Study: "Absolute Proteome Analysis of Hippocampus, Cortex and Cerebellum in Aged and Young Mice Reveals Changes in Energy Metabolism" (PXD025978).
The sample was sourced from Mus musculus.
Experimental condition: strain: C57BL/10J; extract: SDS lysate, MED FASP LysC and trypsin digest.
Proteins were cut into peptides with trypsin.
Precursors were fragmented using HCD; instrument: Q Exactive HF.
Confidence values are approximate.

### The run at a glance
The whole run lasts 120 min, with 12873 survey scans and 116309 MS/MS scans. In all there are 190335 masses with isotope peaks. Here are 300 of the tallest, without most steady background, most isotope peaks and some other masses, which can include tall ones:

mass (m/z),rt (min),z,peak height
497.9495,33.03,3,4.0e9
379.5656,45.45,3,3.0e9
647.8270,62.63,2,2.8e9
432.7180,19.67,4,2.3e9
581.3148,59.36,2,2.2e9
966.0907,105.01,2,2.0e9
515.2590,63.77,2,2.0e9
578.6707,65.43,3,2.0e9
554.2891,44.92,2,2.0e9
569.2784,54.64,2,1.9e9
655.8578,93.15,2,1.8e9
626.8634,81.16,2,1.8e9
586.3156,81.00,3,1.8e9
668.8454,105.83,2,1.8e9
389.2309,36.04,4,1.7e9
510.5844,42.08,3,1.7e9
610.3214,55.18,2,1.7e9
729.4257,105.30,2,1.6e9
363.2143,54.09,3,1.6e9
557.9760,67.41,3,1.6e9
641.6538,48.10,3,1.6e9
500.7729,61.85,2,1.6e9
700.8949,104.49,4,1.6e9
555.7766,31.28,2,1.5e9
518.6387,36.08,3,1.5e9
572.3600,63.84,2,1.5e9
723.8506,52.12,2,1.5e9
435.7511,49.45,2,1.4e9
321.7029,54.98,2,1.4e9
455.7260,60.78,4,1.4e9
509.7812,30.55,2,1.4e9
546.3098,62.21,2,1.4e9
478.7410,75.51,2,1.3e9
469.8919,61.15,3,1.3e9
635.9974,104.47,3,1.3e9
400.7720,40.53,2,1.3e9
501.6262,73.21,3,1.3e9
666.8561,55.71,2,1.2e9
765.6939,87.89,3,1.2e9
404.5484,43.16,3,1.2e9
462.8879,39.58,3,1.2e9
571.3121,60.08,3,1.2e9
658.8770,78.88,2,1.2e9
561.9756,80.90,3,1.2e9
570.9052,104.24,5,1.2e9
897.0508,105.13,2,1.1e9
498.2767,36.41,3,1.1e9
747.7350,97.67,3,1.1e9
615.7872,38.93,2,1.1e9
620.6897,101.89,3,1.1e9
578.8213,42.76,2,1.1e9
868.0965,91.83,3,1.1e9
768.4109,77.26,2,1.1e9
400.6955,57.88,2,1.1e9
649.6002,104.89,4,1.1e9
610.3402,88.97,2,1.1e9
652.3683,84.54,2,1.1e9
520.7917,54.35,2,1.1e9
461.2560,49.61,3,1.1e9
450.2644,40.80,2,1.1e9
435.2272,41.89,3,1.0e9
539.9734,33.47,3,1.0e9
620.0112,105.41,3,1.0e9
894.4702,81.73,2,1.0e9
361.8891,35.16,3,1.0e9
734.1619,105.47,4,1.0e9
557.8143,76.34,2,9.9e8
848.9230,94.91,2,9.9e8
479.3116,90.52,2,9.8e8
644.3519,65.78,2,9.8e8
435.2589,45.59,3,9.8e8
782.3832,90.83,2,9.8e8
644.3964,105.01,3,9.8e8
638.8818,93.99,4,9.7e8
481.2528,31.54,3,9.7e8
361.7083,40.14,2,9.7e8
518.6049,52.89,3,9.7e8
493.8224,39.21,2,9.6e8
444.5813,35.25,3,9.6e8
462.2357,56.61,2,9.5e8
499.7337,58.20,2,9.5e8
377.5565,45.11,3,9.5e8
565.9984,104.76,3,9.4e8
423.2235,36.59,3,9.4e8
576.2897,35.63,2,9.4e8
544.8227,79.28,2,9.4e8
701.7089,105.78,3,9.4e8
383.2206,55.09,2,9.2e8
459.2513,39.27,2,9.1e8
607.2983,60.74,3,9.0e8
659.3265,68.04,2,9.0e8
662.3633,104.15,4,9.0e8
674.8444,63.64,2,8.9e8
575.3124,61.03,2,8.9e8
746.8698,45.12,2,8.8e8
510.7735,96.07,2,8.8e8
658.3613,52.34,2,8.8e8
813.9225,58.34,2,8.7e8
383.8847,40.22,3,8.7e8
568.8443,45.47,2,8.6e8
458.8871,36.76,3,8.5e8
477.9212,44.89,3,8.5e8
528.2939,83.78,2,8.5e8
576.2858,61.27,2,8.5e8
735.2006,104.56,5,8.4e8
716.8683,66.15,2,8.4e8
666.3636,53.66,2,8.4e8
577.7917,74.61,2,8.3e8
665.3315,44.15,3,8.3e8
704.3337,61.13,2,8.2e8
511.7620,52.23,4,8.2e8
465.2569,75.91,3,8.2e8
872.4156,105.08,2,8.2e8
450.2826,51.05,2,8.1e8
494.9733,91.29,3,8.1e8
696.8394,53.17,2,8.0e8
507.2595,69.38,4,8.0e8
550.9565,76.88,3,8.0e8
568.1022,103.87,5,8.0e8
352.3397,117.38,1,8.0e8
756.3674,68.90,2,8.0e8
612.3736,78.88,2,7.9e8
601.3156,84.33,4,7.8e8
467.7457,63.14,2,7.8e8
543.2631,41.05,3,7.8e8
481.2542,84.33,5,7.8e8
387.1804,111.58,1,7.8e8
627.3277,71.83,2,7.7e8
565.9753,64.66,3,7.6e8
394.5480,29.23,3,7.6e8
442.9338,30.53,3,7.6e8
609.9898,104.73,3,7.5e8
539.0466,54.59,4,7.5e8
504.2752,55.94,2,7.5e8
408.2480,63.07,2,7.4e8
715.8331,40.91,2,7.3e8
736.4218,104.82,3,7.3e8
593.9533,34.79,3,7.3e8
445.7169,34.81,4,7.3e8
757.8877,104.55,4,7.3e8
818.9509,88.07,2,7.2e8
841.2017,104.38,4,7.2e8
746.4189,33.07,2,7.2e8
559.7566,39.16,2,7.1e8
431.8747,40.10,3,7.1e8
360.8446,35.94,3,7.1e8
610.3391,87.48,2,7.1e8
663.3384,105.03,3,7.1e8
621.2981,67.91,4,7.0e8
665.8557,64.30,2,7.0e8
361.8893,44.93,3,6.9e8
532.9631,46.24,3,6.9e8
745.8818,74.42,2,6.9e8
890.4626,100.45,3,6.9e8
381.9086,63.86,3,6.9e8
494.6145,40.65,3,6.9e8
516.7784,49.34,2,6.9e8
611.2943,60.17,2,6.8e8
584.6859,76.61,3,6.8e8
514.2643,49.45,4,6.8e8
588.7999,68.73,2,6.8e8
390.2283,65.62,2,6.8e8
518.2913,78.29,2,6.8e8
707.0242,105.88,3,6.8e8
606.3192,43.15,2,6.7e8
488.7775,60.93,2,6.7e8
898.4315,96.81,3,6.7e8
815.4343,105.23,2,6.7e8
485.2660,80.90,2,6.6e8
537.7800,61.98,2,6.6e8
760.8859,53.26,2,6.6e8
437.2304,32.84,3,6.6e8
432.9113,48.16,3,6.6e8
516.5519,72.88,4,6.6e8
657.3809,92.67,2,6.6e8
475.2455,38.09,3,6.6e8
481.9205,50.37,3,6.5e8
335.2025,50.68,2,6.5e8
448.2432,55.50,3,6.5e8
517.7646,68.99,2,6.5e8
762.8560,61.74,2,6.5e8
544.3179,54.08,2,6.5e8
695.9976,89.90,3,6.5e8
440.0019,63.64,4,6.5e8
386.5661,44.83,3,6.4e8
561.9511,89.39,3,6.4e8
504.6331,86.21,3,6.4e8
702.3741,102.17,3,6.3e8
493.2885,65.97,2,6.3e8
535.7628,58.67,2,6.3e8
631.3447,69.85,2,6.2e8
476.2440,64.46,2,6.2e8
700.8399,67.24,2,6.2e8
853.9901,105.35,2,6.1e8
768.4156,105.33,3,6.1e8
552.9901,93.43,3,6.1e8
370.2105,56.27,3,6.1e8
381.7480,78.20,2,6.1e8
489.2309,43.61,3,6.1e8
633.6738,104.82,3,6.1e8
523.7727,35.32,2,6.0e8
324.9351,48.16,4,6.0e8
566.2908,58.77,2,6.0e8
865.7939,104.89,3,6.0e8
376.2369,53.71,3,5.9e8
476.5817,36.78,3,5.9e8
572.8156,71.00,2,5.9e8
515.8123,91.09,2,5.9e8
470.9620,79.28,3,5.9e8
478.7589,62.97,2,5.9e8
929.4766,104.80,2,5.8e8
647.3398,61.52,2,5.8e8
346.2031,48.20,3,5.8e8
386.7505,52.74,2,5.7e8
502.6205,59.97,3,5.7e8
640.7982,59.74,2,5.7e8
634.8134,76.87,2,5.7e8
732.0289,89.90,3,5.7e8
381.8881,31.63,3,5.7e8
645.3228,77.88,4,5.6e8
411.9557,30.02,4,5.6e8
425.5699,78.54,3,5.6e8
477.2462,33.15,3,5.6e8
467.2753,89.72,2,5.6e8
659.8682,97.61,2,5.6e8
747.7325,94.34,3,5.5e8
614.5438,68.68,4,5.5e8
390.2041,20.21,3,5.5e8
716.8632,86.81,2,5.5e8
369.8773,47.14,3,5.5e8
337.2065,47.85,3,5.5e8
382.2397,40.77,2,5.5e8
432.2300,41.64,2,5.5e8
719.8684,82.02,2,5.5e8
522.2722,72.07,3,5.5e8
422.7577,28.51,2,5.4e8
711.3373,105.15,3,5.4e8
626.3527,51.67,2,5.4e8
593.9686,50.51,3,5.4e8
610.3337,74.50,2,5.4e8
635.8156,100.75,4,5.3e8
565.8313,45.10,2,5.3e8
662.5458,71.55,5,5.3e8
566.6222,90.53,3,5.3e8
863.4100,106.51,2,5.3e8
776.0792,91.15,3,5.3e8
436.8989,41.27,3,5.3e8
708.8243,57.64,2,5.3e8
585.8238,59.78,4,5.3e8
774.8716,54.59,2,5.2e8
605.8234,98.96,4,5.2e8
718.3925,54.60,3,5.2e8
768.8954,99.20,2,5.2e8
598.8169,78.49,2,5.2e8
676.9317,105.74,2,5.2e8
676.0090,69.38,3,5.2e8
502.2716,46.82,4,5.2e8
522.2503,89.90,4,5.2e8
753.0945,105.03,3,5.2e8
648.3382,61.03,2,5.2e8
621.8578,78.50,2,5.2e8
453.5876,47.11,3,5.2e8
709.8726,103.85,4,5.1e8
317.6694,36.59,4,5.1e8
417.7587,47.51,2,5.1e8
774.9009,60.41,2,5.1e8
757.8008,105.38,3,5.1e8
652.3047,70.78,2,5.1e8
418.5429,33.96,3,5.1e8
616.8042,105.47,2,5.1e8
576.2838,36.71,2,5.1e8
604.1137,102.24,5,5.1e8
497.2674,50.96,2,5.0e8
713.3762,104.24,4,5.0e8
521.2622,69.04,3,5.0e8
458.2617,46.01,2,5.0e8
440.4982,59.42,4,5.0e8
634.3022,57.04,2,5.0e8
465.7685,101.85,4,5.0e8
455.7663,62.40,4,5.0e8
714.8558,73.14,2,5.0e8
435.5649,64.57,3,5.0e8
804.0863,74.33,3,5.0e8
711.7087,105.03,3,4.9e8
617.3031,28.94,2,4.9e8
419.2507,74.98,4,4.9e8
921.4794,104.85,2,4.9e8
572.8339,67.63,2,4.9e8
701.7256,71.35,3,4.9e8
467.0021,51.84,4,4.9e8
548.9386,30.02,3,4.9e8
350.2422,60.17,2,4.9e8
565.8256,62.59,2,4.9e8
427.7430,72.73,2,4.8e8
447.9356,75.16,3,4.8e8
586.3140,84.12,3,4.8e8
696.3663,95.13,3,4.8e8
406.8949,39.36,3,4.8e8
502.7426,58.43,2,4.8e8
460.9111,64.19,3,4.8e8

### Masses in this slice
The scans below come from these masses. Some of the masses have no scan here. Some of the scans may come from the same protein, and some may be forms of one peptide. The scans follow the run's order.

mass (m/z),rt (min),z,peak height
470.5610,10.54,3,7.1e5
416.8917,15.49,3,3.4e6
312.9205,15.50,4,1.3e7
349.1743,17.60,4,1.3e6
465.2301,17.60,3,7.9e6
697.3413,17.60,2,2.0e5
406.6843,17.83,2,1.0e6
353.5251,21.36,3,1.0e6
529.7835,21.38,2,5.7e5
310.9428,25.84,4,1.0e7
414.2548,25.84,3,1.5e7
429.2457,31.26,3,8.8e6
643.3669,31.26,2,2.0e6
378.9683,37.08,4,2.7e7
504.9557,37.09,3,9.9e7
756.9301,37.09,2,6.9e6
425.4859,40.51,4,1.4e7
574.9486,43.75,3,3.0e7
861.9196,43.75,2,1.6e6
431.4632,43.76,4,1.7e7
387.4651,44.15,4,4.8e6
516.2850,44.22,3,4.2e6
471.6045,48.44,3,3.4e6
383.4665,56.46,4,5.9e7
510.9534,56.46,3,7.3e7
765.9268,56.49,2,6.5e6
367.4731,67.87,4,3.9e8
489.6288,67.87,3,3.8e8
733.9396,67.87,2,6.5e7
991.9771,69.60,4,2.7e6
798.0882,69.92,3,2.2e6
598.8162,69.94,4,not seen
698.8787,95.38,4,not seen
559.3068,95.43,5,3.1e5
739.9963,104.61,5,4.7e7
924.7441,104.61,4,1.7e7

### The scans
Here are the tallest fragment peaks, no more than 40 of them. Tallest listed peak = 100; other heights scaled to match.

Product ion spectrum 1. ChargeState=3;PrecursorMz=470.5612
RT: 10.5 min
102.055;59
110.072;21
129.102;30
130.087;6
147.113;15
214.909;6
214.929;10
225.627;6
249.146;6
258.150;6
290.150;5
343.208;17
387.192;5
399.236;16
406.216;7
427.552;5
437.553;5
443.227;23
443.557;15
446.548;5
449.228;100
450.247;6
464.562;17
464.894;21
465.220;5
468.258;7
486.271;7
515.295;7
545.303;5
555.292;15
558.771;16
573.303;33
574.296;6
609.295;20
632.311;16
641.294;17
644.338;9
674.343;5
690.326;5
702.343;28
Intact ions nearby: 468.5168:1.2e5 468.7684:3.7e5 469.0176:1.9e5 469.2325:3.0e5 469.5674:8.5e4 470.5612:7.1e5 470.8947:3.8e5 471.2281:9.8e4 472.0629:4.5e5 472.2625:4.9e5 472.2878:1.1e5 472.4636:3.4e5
Peak annotations:
147.113,y1
450.247,y3
225.627,y3^2
290.150,y4^2
399.236,b3
486.271,b4
573.303,b5
702.343,b6
558.771,b9^2
129.102,y1-H2O
130.087,y1-NH3
515.295,y4-CH4SO
258.150,y4-CH4SO^2
644.338,y5-CH4SO
690.326,y5-H2O
632.311,y10-NH3^2
468.258,b4-H2O
555.292,b5-H2O
102.055,a1
545.303,a5
449.228,p-CH4SO^3
464.562,p-H2O^3
464.894,p-NH3^3
Peptide: ERISSEEERM[+15.9949]K, confident, 99%
Protein: MICOS complex subunit Mic19 (Chchd3, Q9CRB9)

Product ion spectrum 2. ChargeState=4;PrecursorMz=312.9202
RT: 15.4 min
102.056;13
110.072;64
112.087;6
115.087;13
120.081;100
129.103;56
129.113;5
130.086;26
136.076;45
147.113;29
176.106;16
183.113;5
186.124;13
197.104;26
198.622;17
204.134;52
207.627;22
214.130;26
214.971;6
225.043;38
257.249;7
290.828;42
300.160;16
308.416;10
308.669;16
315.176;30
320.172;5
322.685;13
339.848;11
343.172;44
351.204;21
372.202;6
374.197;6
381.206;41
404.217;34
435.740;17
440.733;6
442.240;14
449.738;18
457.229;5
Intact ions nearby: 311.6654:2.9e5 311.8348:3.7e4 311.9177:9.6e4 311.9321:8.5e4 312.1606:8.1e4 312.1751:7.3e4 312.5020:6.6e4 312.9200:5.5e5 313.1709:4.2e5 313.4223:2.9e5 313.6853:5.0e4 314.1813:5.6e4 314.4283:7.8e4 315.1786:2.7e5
Peak annotations:
147.113,y1
204.134,y2
351.204,y3
176.106,y3^2
322.685,y5^2
404.217,y6^2
214.130,b2
343.172,b3
442.240,b4
381.206,b6^2
449.738,b7^2
300.160,b7^3
129.103,y1-H2O
130.086,y1-NH3
186.124,y2-H2O
197.104,b2-NH3
372.202,b6-H2O^2
440.733,b7-H2O^2
315.176,a3
308.416,p-H2O^4
320.172,int(YR)
457.229,int(YRH)
102.056,imm. E
110.072,imm. H
112.087,imm. R-NH3
120.081,imm. F
129.113,imm. R
136.076,imm. Y
Peptide: GREVYRHFGK, confident, 99%
Protein: Large ribosomal subunit protein eL18 (Rpl18, P35980)

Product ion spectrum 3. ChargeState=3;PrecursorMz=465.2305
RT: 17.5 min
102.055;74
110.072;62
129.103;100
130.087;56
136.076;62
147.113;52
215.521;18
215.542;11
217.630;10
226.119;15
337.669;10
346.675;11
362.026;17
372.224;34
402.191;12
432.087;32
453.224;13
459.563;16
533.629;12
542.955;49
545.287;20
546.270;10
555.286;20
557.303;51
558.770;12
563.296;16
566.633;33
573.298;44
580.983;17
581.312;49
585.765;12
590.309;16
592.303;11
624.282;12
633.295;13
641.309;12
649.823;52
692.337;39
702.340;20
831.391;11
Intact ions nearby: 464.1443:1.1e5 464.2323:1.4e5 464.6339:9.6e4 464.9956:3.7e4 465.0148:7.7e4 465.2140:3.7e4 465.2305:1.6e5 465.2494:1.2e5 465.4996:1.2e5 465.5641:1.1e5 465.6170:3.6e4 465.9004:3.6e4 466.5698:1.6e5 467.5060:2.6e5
Against scan 1, the neutral mass is about 15.99 Da lighter. The peaks in common include that scan's b5, b6, b9^2 and y1. Shifted by that mass, divided by the ion's charge: scan 1's y3^2 to 217.630.
Peak annotations:
147.113,y1
217.630,y3^2
563.296,y4
692.337,y5
346.675,y5^2
573.298,b5
702.340,b6
831.391,b7
558.770,b9^2
624.282,b10^2
129.103,y1-H2O
130.087,y1-NH3
545.287,y4-H2O
546.270,y4-NH3
337.669,y5-H2O^2
402.191,y6-H2O^2
555.286,b5-H2O
102.055,a1
459.563,p-NH3^3
Peptide: ERISSEEERMK, confident, 99%
Protein: MICOS complex subunit Mic19 (Chchd3, Q9CRB9)

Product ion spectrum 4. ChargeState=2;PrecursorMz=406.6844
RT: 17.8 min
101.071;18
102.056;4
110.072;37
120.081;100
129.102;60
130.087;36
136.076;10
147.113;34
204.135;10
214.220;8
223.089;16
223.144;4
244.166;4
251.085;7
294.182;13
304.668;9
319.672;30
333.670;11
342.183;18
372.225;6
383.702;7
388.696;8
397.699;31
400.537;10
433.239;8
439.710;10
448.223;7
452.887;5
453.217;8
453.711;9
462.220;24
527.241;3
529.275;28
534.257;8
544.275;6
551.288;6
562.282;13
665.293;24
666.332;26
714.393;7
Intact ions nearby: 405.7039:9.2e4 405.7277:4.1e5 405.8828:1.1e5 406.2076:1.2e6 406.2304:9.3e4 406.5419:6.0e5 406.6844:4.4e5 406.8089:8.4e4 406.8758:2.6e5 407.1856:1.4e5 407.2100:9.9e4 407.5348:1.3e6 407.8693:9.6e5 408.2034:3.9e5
Peak annotations:
147.113,y1
204.135,y2
433.239,y5
562.282,y6
665.293,y7
251.085,b2
129.102,y1-H2O
130.087,y1-NH3
544.275,y6-H2O
223.089,a2
102.056,imm. E
120.081,imm. F
Peptide: FCETGAGK, confident, 99%
Protein: Tubulin alpha-4A chain (Tuba4a, P68368)

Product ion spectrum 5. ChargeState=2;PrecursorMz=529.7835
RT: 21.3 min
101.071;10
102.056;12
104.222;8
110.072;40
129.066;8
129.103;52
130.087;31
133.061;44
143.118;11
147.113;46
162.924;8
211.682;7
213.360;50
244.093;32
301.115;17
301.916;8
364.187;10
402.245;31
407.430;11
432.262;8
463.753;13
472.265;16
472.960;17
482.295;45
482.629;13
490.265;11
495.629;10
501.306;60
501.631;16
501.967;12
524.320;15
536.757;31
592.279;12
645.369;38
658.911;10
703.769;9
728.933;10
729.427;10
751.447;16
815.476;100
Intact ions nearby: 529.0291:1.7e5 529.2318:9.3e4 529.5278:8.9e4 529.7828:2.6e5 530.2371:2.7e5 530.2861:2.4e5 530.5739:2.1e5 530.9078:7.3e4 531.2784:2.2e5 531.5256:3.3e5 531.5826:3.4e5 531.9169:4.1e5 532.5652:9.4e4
Peak annotations:
147.113,y1
645.369,y5
815.476,y7
244.093,b2
301.115,b3
129.103,y1-H2O
130.087,y1-NH3
463.753,y8-NH3^2
101.071,imm. Q
102.056,imm. E
Peptide: DQGINVREK, probable, 95%
Protein: Epsin-2 (Epn2, Q8CHU3)

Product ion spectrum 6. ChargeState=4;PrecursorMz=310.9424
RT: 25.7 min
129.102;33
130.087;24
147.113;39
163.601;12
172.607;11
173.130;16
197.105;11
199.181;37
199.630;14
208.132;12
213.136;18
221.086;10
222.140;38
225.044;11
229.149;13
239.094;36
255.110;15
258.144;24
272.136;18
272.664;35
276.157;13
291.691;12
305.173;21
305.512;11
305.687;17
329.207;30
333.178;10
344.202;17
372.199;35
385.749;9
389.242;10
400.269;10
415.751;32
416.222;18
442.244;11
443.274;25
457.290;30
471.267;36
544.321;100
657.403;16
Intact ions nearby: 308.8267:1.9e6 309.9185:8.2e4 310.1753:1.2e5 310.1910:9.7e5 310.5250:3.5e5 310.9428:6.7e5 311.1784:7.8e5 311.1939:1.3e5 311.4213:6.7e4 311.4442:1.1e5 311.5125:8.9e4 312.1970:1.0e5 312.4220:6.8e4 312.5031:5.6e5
Peak annotations:
147.113,y1
400.269,y3
457.290,y4
229.149,y4^2
544.321,y5
272.664,y5^2
657.403,y6
329.207,y6^2
385.749,y7^2
372.199,b4
471.267,b5
129.102,y1-H2O
130.087,y1-NH3
197.105,b2-NH3
344.202,a4
443.274,a5
258.144,int(GTV)
Peptide: GRGTVLLSGPRK, confident, 99%
Protein: Large ribosomal subunit protein eL18 (Rpl18, P35980)

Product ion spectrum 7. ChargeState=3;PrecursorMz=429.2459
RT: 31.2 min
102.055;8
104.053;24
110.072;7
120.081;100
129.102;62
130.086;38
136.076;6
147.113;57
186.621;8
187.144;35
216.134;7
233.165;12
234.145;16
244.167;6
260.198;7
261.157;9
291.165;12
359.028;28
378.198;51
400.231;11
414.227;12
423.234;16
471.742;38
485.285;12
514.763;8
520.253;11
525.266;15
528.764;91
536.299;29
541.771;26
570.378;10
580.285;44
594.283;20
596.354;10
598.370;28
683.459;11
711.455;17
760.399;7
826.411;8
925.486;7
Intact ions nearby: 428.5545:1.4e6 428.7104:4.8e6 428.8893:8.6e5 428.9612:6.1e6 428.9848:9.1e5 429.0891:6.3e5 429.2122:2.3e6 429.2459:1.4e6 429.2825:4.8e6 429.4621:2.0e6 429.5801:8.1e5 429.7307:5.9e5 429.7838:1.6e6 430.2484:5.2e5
Peak annotations:
147.113,y1
536.299,y9^2
129.102,y1-H2O
130.086,y1-NH3
414.227,y4-H2O
187.144,a2
423.234,p-H2O^3
Peptide: TINQIRQDAVK, possible, 60%
Protein: Eukaryotic translation initiation factor 4 gamma 2 (Eif4g2, Q62448), if the peptide is right
Likely interfering peptide: SRGVEAARDNMFSGSK [z=4] - y2 234.145, y3 291.165, y4 378.198, b4 400.231, y5 525.266

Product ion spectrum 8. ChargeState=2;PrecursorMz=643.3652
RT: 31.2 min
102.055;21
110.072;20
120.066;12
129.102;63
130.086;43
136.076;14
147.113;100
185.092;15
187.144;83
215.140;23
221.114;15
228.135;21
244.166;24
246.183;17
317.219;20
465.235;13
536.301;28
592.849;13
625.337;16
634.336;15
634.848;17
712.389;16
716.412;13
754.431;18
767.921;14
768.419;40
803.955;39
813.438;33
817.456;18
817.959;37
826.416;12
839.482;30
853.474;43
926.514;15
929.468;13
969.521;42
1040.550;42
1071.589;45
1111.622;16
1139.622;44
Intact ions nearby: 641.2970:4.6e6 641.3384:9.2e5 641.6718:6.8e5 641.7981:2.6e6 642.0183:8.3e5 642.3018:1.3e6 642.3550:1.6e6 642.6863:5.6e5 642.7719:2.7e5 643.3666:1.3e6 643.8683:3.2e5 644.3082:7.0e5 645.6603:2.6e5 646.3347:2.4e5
Peak annotations:
147.113,y1
246.183,y2
317.219,y3
716.412,y6
1071.589,y9
536.301,y9^2
592.849,y10^2
215.140,b2
969.521,b8
1040.550,b9
1139.622,b10
129.102,y1-H2O
130.086,y1-NH3
187.144,a2
1111.622,a10
634.848,p-NH3^2
228.135,int(IN)
Peptide: TINQIRQDAVK, confident, 99%
Protein: Eukaryotic translation initiation factor 4 gamma 2 (Eif4g2, Q62448)

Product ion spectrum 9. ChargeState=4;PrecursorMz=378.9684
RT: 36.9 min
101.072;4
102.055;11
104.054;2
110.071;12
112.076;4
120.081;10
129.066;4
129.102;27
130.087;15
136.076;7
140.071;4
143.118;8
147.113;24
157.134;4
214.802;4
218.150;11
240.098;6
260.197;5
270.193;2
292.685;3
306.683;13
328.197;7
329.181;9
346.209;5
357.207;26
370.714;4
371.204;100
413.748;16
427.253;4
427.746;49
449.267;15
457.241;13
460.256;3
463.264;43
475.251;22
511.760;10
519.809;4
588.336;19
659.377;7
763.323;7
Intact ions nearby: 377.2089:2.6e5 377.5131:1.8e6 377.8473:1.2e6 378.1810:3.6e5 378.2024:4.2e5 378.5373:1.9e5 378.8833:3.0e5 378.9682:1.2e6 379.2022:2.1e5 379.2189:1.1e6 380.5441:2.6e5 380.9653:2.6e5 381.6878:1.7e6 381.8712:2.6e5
Peak annotations:
147.113,y1
218.150,y2
346.209,y3
475.251,y4
588.336,y5
659.377,y6
306.683,b5^2
371.204,b6^2
427.746,b7^2
463.264,b8^2
519.809,b9^2
129.102,y1-H2O
130.087,y1-NH3
328.197,y3-H2O
329.181,y3-NH3
457.241,y4-H2O
427.253,int(ELAL)
101.072,imm. Q
102.055,imm. E
Peptide: RRVAEELALEQAK, confident, 99%
Protein: MICOS complex subunit Mic19 (Chchd3, Q9CRB9)

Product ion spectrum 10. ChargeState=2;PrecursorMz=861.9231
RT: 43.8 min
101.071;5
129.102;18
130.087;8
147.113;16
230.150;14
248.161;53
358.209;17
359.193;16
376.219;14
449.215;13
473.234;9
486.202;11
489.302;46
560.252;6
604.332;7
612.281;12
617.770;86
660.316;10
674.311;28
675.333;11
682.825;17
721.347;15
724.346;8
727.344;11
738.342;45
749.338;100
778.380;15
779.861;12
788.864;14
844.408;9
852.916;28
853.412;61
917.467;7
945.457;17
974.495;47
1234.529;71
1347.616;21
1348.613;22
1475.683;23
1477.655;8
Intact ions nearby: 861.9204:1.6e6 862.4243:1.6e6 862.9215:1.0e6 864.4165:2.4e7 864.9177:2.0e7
Peak annotations:
147.113,y1
248.161,y2
376.219,y3
489.302,y4
604.332,y5
778.380,y7
974.495,y9
449.215,b3
612.281,b4
749.338,b5
945.457,b7
473.234,b7^2
560.252,b9^2
1234.529,b10
617.770,b10^2
1347.616,b11
674.311,b11^2
1475.683,b12
738.342,b12^2
788.864,b13^2
129.102,y1-H2O
130.087,y1-NH3
230.150,y2-H2O
358.209,y3-H2O
359.193,y3-NH3
779.861,b13-H2O^2
721.347,a5
917.467,a7
852.916,p-H2O^2
853.412,p-NH3^2
486.202,int(PVCAD)
101.071,imm. Q
1348.613,b11 13C
Peptide: RYEYHPVCADLQTK, confident, 99%
Protein: MICOS complex subunit Mic19 (Chchd3, Q9CRB9)

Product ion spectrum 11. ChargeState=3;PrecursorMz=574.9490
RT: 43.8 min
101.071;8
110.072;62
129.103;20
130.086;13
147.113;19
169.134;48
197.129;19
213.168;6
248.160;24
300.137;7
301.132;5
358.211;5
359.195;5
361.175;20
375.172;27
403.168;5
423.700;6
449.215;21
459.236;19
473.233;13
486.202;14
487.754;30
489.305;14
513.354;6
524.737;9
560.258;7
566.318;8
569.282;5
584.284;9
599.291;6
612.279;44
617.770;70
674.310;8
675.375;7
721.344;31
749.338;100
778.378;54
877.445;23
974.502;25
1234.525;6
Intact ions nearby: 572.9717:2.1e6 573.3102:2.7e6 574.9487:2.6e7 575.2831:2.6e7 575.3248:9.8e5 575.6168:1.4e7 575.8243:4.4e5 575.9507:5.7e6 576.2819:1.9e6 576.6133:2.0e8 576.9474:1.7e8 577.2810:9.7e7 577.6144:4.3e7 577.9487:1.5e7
The same neutral mass as scan 10, at another charge and at about the same time. The peaks in common include that scan's b10, b10^2, b11^2, y1, y2, y4, y7 and y9.
Peak annotations:
147.113,y1
248.160,y2
489.305,y4
675.375,y6
778.378,y7
877.445,y8
974.502,y9
487.754,y9^2
449.215,b3
612.279,b4
749.338,b5
375.172,b5^2
423.700,b6^2
473.233,b7^2
524.737,b8^2
560.258,b9^2
1234.525,b10
617.770,b10^2
674.310,b11^2
129.103,y1-H2O
130.086,y1-NH3
358.211,y3-H2O
359.195,y3-NH3
584.284,a4
721.344,a5
169.134,int(PV-CO)
197.129,int(PV)
300.137,int(PVC)
301.132,int(YH)
403.168,int(CADL)
486.202,int(PVCAD)
599.291,int(PVCADL)
101.071,imm. Q
110.072,imm. H
Peptide: RYEYHPVCADLQTK, confident, 99%
Protein: MICOS complex subunit Mic19 (Chchd3, Q9CRB9)

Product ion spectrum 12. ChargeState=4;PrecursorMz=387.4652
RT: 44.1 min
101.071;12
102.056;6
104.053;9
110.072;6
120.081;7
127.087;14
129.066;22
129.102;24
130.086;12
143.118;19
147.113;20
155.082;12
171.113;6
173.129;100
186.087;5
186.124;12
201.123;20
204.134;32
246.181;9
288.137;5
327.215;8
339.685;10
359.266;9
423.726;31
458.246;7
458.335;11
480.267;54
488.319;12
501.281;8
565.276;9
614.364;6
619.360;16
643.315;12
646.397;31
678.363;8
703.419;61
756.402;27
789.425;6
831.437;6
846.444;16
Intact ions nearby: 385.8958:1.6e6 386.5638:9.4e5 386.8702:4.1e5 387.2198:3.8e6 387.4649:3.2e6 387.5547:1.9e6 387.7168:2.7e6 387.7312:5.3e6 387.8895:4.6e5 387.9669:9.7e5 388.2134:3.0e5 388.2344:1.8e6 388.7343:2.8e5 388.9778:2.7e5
Peak annotations:
147.113,y1
565.276,y4
678.363,y5
339.685,y5^2
171.113,b2
327.215,b3
129.102,y1-H2O
130.086,y1-NH3
501.281,y4-CH4SO
614.364,y5-CH4SO
143.118,a2
102.056,imm. E
104.053,imm. M
Peptide: GIRLSENVIDRM[+15.9949]K, probable, 90%
Protein: MICOS complex subunit Mic19 (Chchd3, Q9CRB9)
Likely interfering peptide: AGGMVLVK [z=2] - b2 129.066, b3 186.087, y2 246.181, y3 359.266, y4 458.335, y6 646.397, y7 703.419

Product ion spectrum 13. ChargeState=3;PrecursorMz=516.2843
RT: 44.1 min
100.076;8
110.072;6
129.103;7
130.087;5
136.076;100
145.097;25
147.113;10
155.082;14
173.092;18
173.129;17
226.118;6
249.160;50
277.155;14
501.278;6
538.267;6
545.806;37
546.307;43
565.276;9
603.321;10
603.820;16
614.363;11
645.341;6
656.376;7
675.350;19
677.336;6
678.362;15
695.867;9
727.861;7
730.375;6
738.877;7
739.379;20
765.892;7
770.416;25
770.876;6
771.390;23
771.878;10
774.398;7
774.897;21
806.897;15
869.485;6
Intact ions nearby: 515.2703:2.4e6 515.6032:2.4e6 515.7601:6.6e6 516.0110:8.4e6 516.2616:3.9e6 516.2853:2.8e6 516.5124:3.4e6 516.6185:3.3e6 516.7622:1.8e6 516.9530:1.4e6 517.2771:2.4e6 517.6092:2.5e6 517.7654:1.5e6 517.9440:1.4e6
Same neutral mass as scan 12, at another charge and at about the same time. Recurring here: that scan's y1, y4 and y5.
Peak annotations:
147.113,y1
565.276,y4
678.362,y5
656.376,b6
770.416,b7
869.485,b8
129.103,y1-H2O
130.087,y1-NH3
501.278,y4-CH4SO
614.363,y5-CH4SO
Peptide: GIRLSENVIDRM[+15.9949]K, probable, 90%
Protein: MICOS complex subunit Mic19 (Chchd3, Q9CRB9)

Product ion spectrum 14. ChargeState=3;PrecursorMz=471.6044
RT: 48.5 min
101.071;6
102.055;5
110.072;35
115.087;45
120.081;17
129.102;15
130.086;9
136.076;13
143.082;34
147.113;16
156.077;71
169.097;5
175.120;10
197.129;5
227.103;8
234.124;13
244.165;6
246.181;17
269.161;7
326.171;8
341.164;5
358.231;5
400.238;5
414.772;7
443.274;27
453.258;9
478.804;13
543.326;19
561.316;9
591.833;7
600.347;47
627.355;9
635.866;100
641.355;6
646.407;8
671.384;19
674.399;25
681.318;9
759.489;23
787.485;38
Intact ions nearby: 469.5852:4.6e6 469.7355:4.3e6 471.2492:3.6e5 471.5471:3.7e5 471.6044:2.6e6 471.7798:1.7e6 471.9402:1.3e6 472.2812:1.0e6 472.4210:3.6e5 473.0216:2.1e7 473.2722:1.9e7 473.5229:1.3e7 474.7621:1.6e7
Peak annotations:
175.120,y1
358.231,y6^2
414.772,y7^2
478.804,y8^2
543.326,y9^2
600.347,y10^2
635.866,y11^2
671.384,y12^2
143.082,b2
591.833,y10-NH3^2
627.355,y11-NH3^2
681.318,b7-NH3
115.087,a2
101.071,imm. Q
102.055,imm. E
Peptide: AAANEQLTRAVLR, confident, 99%
Protein: MICOS complex subunit Mic19 (Chchd3, Q9CRB9)

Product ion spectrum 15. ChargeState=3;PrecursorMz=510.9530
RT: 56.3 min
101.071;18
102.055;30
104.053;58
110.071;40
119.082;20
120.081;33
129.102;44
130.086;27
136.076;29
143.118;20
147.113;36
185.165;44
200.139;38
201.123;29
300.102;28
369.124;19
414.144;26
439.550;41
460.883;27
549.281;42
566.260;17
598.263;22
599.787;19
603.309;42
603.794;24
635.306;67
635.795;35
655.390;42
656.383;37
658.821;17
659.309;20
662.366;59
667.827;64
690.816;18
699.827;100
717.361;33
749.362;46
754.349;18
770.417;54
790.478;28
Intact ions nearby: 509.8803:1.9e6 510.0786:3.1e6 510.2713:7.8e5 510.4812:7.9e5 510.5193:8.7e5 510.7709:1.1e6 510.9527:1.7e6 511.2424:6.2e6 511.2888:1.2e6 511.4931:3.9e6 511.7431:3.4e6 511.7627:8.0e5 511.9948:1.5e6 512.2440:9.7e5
Relative to scan 13, this peptide measures about 15.99 Da lighter. Shared peaks include that scan's b7 and y1. Moved by the same mass: scan 13's y4 to 549.281, y5 to 662.366.
Peak annotations:
147.113,y1
549.281,y4
662.366,y5
770.417,b7
129.102,y1-H2O
130.086,y1-NH3
143.118,a2
102.055,imm. E
104.053,imm. M
Peptide: GIRLSENVIDRMK, probable, 90%
Protein: MICOS complex subunit Mic19 (Chchd3, Q9CRB9)

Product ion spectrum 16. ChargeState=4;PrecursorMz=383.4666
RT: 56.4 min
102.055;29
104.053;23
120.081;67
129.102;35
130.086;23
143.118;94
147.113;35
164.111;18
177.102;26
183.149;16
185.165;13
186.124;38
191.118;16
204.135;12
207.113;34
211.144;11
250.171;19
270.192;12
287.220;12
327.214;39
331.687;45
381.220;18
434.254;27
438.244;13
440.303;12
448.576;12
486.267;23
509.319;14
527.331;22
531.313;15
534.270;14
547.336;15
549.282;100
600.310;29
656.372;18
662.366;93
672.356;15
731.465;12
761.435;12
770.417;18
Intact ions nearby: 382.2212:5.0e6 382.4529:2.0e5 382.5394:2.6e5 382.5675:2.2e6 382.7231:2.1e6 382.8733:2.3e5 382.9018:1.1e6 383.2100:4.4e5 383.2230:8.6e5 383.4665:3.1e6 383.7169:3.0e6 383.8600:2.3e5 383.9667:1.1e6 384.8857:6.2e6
The same neutral mass as scan 15, at another charge and at about the same time. Shared peaks include scan 15's b7, y1, y4 and y5.
Peak annotations:
147.113,y1
434.254,y3
549.282,y4
662.366,y5
331.687,y5^2
761.435,y6
381.220,y6^2
438.244,y7^2
327.214,b3
164.111,b3^2
440.303,b4
527.331,b5
656.372,b6
770.417,b7
129.102,y1-H2O
130.086,y1-NH3
672.356,y11-NH3^2
509.319,b5-H2O
143.118,a2
270.192,int(IR)
486.267,int(RLSE)
102.055,imm. E
104.053,imm. M
Peptide: GIRLSENVIDRMK, confident, 99%
Protein: MICOS complex subunit Mic19 (Chchd3, Q9CRB9)

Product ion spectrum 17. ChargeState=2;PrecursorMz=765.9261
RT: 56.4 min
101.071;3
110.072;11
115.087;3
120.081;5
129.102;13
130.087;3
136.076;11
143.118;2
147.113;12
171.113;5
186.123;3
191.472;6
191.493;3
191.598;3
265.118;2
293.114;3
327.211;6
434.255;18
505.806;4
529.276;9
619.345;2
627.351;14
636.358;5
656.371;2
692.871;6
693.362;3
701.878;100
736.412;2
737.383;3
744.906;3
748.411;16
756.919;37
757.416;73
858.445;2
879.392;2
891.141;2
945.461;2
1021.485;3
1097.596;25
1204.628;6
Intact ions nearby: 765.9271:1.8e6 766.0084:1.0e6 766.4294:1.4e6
The same neutral mass as scan 16, at another charge and at about the same time. Shared peaks include that scan's b3, b6, y1 and y3.
Peak annotations:
147.113,y1
434.255,y3
1204.628,y10
171.113,b2
327.211,b3
656.371,b6
1097.596,b10
627.351,b11^2
692.871,b12^2
129.102,y1-H2O
130.087,y1-NH3
858.445,y7-NH3
143.118,a2
756.919,p-H2O^2
757.416,p-NH3^2
Peptide: GIRLSENVIDRMK, confident, 99%
Protein: MICOS complex subunit Mic19 (Chchd3, Q9CRB9)

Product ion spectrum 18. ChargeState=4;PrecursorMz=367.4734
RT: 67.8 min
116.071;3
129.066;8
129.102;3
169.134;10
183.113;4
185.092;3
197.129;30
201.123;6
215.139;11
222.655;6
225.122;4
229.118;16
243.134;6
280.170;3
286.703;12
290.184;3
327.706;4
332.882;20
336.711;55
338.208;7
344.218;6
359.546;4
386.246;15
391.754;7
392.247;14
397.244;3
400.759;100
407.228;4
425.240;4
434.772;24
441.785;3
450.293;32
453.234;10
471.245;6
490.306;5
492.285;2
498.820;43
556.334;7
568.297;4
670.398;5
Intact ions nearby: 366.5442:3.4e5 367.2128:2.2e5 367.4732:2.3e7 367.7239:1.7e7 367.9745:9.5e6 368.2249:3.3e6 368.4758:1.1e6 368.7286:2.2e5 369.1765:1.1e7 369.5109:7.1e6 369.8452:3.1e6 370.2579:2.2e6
Peak annotations:
286.703,y4^2
344.218,y5^2
400.759,y6^2
450.293,y7^2
498.820,y8^2
332.882,y8^3
556.334,y9^2
243.134,b2
471.245,b4
568.297,b5
129.102,y1-H2O
670.398,y5-NH3
391.754,y6-H2O^2
392.247,y6-NH3^2
490.306,y8-NH3^2
225.122,b2-H2O
338.208,b3-H2O
453.234,b4-H2O
215.139,a2
169.134,int(PV-CO)
197.129,int(PV)
201.123,int(ID-CO)
229.118,int(ID)
425.240,int(IDPV)
Peptide: EIIDPVLDRIRK, confident, 99%
Protein: Tubulin alpha-4A chain (Tuba4a, P68368)

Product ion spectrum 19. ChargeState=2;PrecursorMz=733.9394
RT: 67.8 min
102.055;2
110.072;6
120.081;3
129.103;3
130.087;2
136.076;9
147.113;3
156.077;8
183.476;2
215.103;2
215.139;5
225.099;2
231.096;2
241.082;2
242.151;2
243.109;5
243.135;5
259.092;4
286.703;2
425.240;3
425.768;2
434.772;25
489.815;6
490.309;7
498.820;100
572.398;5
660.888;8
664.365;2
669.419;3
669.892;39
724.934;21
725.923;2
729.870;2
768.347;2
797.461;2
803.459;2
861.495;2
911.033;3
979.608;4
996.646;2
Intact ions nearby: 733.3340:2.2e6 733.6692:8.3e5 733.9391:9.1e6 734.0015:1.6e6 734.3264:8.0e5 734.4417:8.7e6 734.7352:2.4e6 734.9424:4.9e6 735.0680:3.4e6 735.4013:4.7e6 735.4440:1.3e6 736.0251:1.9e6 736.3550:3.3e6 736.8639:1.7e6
Peak annotations:
147.113,y1
572.398,y4
498.820,y8^2
669.419,y11^2
243.135,b2
660.888,b11^2
129.103,y1-H2O
130.087,y1-NH3
979.608,y8-NH3
489.815,y8-H2O^2
490.309,y8-NH3^2
102.055,a1
215.139,a2
724.934,p-H2O^2
425.240,int(IDPV)
Peptide: EIIDPVLDRIRK, probable, 90%
Protein: Tubulin alpha-4A chain (Tuba4a, P68368)

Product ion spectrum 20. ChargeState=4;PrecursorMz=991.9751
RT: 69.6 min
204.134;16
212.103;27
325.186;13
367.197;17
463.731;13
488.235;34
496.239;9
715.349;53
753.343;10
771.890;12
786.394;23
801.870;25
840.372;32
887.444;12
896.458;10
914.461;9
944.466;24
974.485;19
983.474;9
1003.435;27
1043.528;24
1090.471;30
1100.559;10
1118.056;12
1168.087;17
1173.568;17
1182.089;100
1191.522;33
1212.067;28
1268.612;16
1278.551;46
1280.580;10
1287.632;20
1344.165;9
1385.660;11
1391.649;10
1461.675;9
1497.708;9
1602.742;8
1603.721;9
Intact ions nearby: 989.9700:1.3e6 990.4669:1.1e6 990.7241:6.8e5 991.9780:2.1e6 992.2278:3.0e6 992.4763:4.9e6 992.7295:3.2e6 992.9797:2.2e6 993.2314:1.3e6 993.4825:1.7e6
Peak annotations:
204.134,y2
367.197,y3
496.239,y4
753.343,y6
840.372,y7
1003.435,y8
1090.471,y9
1191.522,y10
1278.551,y11
1391.649,y12
1602.742,y14
801.870,y14^2
1212.067,y22^2
1268.612,y23^2
1461.675,y27^2
488.235,b4
715.349,b6
786.394,b7
887.444,b8
944.466,b9
1043.528,b10
1100.559,b11
771.890,b15^2
1118.056,b22^2
1182.089,b23^2
1287.632,b25^2
1344.165,b26^2
896.458,b26^3
463.731,b9-H2O^2
1173.568,b23-NH3^2
212.103,int(PN)
325.186,int(PNL)
Peptide: ERMAQVATGVGSNQITFGRGSSQPNLSTSYSEQEYGK, confident, 99%
Protein: Epsin-2 (Epn2, Q8CHU3)

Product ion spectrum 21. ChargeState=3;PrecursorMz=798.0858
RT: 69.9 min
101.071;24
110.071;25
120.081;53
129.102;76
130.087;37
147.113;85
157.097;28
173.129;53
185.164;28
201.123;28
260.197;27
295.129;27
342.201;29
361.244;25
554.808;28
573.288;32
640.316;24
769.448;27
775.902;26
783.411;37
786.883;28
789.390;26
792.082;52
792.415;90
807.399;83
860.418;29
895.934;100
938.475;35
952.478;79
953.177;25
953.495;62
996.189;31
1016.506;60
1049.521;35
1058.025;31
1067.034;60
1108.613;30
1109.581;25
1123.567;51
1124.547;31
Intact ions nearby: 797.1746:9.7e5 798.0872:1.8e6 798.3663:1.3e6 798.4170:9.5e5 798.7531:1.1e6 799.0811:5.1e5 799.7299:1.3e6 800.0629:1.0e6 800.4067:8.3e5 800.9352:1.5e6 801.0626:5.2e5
Peak annotations:
147.113,y1
260.197,y2
361.244,y3
786.883,b14^2
860.418,b15^2
895.934,b16^2
952.478,b17^2
1016.506,b18^2
1067.034,b19^2
1123.567,b20^2
129.102,y1-H2O
130.087,y1-NH3
1058.025,b19-H2O^2
792.082,p-H2O^3
792.415,p-NH3^3
101.071,imm. Q
120.081,imm. F
Peptide: TGSERVAQQCRENIFAIQTLK, probable, 90%
Protein: Epsin-2 (Epn2, Q8CHU3)

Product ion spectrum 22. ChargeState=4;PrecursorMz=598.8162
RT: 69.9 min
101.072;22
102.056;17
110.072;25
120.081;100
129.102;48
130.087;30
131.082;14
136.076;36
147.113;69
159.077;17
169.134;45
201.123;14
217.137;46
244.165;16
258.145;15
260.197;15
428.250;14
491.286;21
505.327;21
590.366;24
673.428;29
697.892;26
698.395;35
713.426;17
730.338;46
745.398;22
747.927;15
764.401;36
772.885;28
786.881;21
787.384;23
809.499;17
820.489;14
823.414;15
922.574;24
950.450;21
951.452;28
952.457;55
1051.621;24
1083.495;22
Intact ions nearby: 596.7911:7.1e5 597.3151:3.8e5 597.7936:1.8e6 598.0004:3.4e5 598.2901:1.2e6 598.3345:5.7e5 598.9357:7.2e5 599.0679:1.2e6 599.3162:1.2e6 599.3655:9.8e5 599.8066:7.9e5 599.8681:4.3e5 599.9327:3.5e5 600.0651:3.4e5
The same neutral mass as scan 21, in a different charge state and at about the same time. Shared peaks include that scan's b14^2, y1 and y2.
Peak annotations:
147.113,y1
260.197,y2
673.428,y6
820.489,y7
745.398,y19^3
764.401,y20^3
159.077,b2
730.338,b13^2
786.881,b14^2
129.102,y1-H2O
130.087,y1-NH3
131.082,a2
101.072,imm. Q
102.056,imm. E
120.081,imm. F
787.384,b14^2 13C
Peptide: TGSERVAQQCRENIFAIQTLK, probable, 90%
Protein: Epsin-2 (Epn2, Q8CHU3)

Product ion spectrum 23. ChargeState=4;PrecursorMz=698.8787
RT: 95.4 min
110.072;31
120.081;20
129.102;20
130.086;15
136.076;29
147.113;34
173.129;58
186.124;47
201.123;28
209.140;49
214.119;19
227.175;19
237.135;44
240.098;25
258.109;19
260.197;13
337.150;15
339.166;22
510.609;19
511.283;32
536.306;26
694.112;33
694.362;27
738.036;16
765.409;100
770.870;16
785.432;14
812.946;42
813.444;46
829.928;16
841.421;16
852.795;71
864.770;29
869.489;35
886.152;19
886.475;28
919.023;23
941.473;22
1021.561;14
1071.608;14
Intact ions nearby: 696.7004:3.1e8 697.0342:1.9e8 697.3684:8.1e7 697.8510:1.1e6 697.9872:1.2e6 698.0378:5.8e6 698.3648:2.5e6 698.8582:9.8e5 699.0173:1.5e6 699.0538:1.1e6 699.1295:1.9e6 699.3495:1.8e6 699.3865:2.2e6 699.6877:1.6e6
Peak annotations:
765.409,y13^2
510.609,y13^3
829.928,y14^2
886.475,y15^2
852.795,y22^3
237.135,b2
1021.561,b9
511.283,b9^2
209.140,a2
173.129,int(TV-CO)
201.123,int(TV)
110.072,imm. H
120.081,imm. F
136.076,imm. Y
Peptide: HVPRAVFVDLEPTVIDEIRNGPYR, possible, 60%
Protein: Tubulin alpha-4A chain (Tuba4a, P68368), if the peptide is right

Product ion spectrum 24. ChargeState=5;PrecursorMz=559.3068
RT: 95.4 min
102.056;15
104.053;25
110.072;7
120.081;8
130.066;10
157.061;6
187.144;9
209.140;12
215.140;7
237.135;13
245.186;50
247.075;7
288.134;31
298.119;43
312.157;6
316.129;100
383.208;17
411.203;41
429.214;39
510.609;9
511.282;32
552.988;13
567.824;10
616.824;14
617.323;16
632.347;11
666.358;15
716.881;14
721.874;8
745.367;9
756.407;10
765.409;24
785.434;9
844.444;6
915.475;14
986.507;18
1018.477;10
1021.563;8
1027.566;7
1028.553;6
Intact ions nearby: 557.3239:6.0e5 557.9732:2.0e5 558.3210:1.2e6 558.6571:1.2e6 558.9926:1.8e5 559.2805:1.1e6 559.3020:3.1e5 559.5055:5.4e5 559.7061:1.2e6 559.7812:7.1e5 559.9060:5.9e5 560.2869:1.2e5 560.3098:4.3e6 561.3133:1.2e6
Peak annotations:
616.824,y10^2
666.358,y11^2
716.881,y12^2
765.409,y13^2
510.609,y13^3
237.135,b2
1021.563,b9
511.282,b9^2
567.824,b10^2
632.347,b11^2
756.407,y13-H2O^2
209.140,a2
102.056,imm. E
110.072,imm. H
120.081,imm. F
617.323,y10^2 13C
Peptide: HVPRAVFVDLEPTVIDEIRNGPYR, probable, 90%
Protein: Tubulin alpha-4A chain (Tuba4a, P68368)

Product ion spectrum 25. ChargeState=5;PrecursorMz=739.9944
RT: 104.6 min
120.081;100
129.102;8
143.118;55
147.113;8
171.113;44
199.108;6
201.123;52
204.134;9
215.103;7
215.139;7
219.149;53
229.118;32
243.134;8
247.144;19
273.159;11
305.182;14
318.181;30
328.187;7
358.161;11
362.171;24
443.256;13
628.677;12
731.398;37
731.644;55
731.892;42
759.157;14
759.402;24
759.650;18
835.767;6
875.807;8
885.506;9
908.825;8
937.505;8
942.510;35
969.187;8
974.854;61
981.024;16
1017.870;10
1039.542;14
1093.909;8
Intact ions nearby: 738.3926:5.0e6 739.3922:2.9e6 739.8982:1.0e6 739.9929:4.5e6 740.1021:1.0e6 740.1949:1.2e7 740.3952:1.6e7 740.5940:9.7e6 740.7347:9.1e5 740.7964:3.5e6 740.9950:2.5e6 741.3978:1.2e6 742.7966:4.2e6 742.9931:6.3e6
Peak annotations:
147.113,y1
204.134,y2
305.182,y3
885.506,y8
443.256,y8^2
942.510,y16^2
628.677,y16^3
908.825,y23^3
974.854,y25^3
1017.870,y26^3
1093.909,y28^3
171.113,b2
318.181,b3
129.102,y1-H2O
201.123,y4-NH3^2
143.118,a2
199.108,int(PT)
215.103,int(VD)
215.139,int(IT)
219.149,int(VF-CO)
229.118,int(DL)
243.134,int(LE)
247.144,int(VF)
328.187,int(VDL)
358.161,int(DLE)
362.171,int(FVD)
120.081,imm. F
Peptide: AVFVDLEPTVIDEIRN[+0.9840]GPYRQLFHPEQLITGK, possible, 40%
Protein: Tubulin alpha-4A chain (Tuba4a, P68368), if the peptide is right

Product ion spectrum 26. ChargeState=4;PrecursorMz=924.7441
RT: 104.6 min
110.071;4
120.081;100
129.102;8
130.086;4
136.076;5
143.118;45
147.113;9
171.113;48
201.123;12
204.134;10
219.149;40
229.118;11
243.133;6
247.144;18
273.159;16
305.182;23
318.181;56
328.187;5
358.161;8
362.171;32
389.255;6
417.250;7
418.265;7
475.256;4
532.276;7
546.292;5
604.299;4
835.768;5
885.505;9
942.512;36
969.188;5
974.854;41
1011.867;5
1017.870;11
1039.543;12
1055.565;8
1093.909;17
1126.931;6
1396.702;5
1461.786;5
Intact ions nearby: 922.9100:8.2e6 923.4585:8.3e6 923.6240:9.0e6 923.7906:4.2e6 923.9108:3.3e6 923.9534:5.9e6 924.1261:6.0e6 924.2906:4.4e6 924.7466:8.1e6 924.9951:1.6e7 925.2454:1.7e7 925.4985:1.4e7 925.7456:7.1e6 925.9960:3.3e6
Peak annotations:
147.113,y1
204.134,y2
305.182,y3
418.265,y4
885.505,y8
942.512,y16^2
1461.786,y25^2
974.854,y25^3
1017.870,y26^3
1055.565,y27^3
1093.909,y28^3
1126.931,y29^3
171.113,b2
318.181,b3
417.250,b4
532.276,b5
129.102,y1-H2O
130.086,y1-NH3
201.123,y4-NH3^2
143.118,a2
389.255,a4
219.149,int(VF-CO)
229.118,int(DL)
243.133,int(LE)
247.144,int(VF)
328.187,int(VDL)
358.161,int(DLE)
362.171,int(FVD)
475.256,int(FVDL)
110.071,imm. H
120.081,imm. F
136.076,imm. Y
Peptide: AVFVDLEPTVIDEIRN[+0.9840]GPYRQLFHPEQLITGK, possible, 40%
Protein: Tubulin alpha-4A chain (Tuba4a, P68368), if the peptide is right

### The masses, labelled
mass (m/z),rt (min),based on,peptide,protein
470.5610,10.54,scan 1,ERISSEEERM[+15.9949]K,Chchd3
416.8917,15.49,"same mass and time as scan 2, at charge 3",GREVYRHFGK,Rpl18
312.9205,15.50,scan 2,GREVYRHFGK,Rpl18
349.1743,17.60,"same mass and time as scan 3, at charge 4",ERISSEEERMK,Chchd3
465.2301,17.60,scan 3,ERISSEEERMK,Chchd3
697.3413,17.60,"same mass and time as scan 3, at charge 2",ERISSEEERMK,Chchd3
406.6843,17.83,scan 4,FCETGAGK,Tuba4a
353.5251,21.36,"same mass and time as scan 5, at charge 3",DQGINVREK,Epn2
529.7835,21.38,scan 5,DQGINVREK,Epn2
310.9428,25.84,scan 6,GRGTVLLSGPRK,Rpl18
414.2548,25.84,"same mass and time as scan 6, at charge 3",GRGTVLLSGPRK,Rpl18
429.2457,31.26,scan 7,TINQIRQDAVK (uncertain),"Eif4g2, if the peptide is right"
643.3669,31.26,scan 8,TINQIRQDAVK,Eif4g2
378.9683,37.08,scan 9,RRVAEELALEQAK,Chchd3
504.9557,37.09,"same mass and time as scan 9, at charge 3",RRVAEELALEQAK,Chchd3
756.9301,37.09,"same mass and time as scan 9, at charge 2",RRVAEELALEQAK,Chchd3
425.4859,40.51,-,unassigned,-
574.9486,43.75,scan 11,RYEYHPVCADLQTK,Chchd3
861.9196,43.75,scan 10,RYEYHPVCADLQTK,Chchd3
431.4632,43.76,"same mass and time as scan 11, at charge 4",RYEYHPVCADLQTK,Chchd3
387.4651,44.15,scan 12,GIRLSENVIDRM[+15.9949]K,Chchd3
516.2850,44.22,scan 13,GIRLSENVIDRM[+15.9949]K,Chchd3
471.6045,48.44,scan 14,AAANEQLTRAVLR,Chchd3
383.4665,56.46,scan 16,GIRLSENVIDRMK,Chchd3
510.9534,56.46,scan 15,GIRLSENVIDRMK,Chchd3
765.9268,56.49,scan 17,GIRLSENVIDRMK,Chchd3
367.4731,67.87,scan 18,EIIDPVLDRIRK,Tuba4a
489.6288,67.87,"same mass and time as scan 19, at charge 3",EIIDPVLDRIRK,Tuba4a
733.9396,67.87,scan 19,EIIDPVLDRIRK,Tuba4a
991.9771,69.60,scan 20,ERMAQVATGVGSNQITFGRGSSQPNLSTSYSEQEYGK,Epn2
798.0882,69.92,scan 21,TGSERVAQQCRENIFAIQTLK,Epn2
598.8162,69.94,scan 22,TGSERVAQQCRENIFAIQTLK,Epn2
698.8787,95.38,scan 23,HVPRAVFVDLEPTVIDEIRNGPYR (uncertain),"Tuba4a, if the peptide is right"
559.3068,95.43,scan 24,HVPRAVFVDLEPTVIDEIRNGPYR,Tuba4a
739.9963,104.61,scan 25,AVFVDLEPTVIDEIRN[+0.9840]GPYRQLFHPEQLITGK (only a guess),"Tuba4a, if the peptide is right"
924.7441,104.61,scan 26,AVFVDLEPTVIDEIRN[+0.9840]GPYRQLFHPEQLITGK (only a guess),"Tuba4a, if the peptide is right"

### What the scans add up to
- Scans 1, 3, 9, 10, 11, 12, 13, 14, 15, 16 and 17: 5 peptides of MICOS complex subunit Mic19 (Chchd3, Q9CRB9). These scans cover residues 25-37, 64-76, 96-119 and 176-189 of its 227 residues.
- Scans 2 and 6: 2 peptides of Large ribosomal subunit protein eL18 (Rpl18, P35980). These scans cover residues 133-154 of its 188 residues.
- Scans 4, 18, 19 and 24: 3 peptides of Tubulin alpha-4A chain (Tuba4a, P68368). These scans cover residues 53-84 and 113-124 of its 448 residues. Scans 23, 25 and 26 may belong here too.
- Scans 5, 20, 21 and 22: 3 peptides of Epsin-2 (Epn2, Q8CHU3). These scans cover residues 87-107, 118-126 and 152-188 of its 595 residues.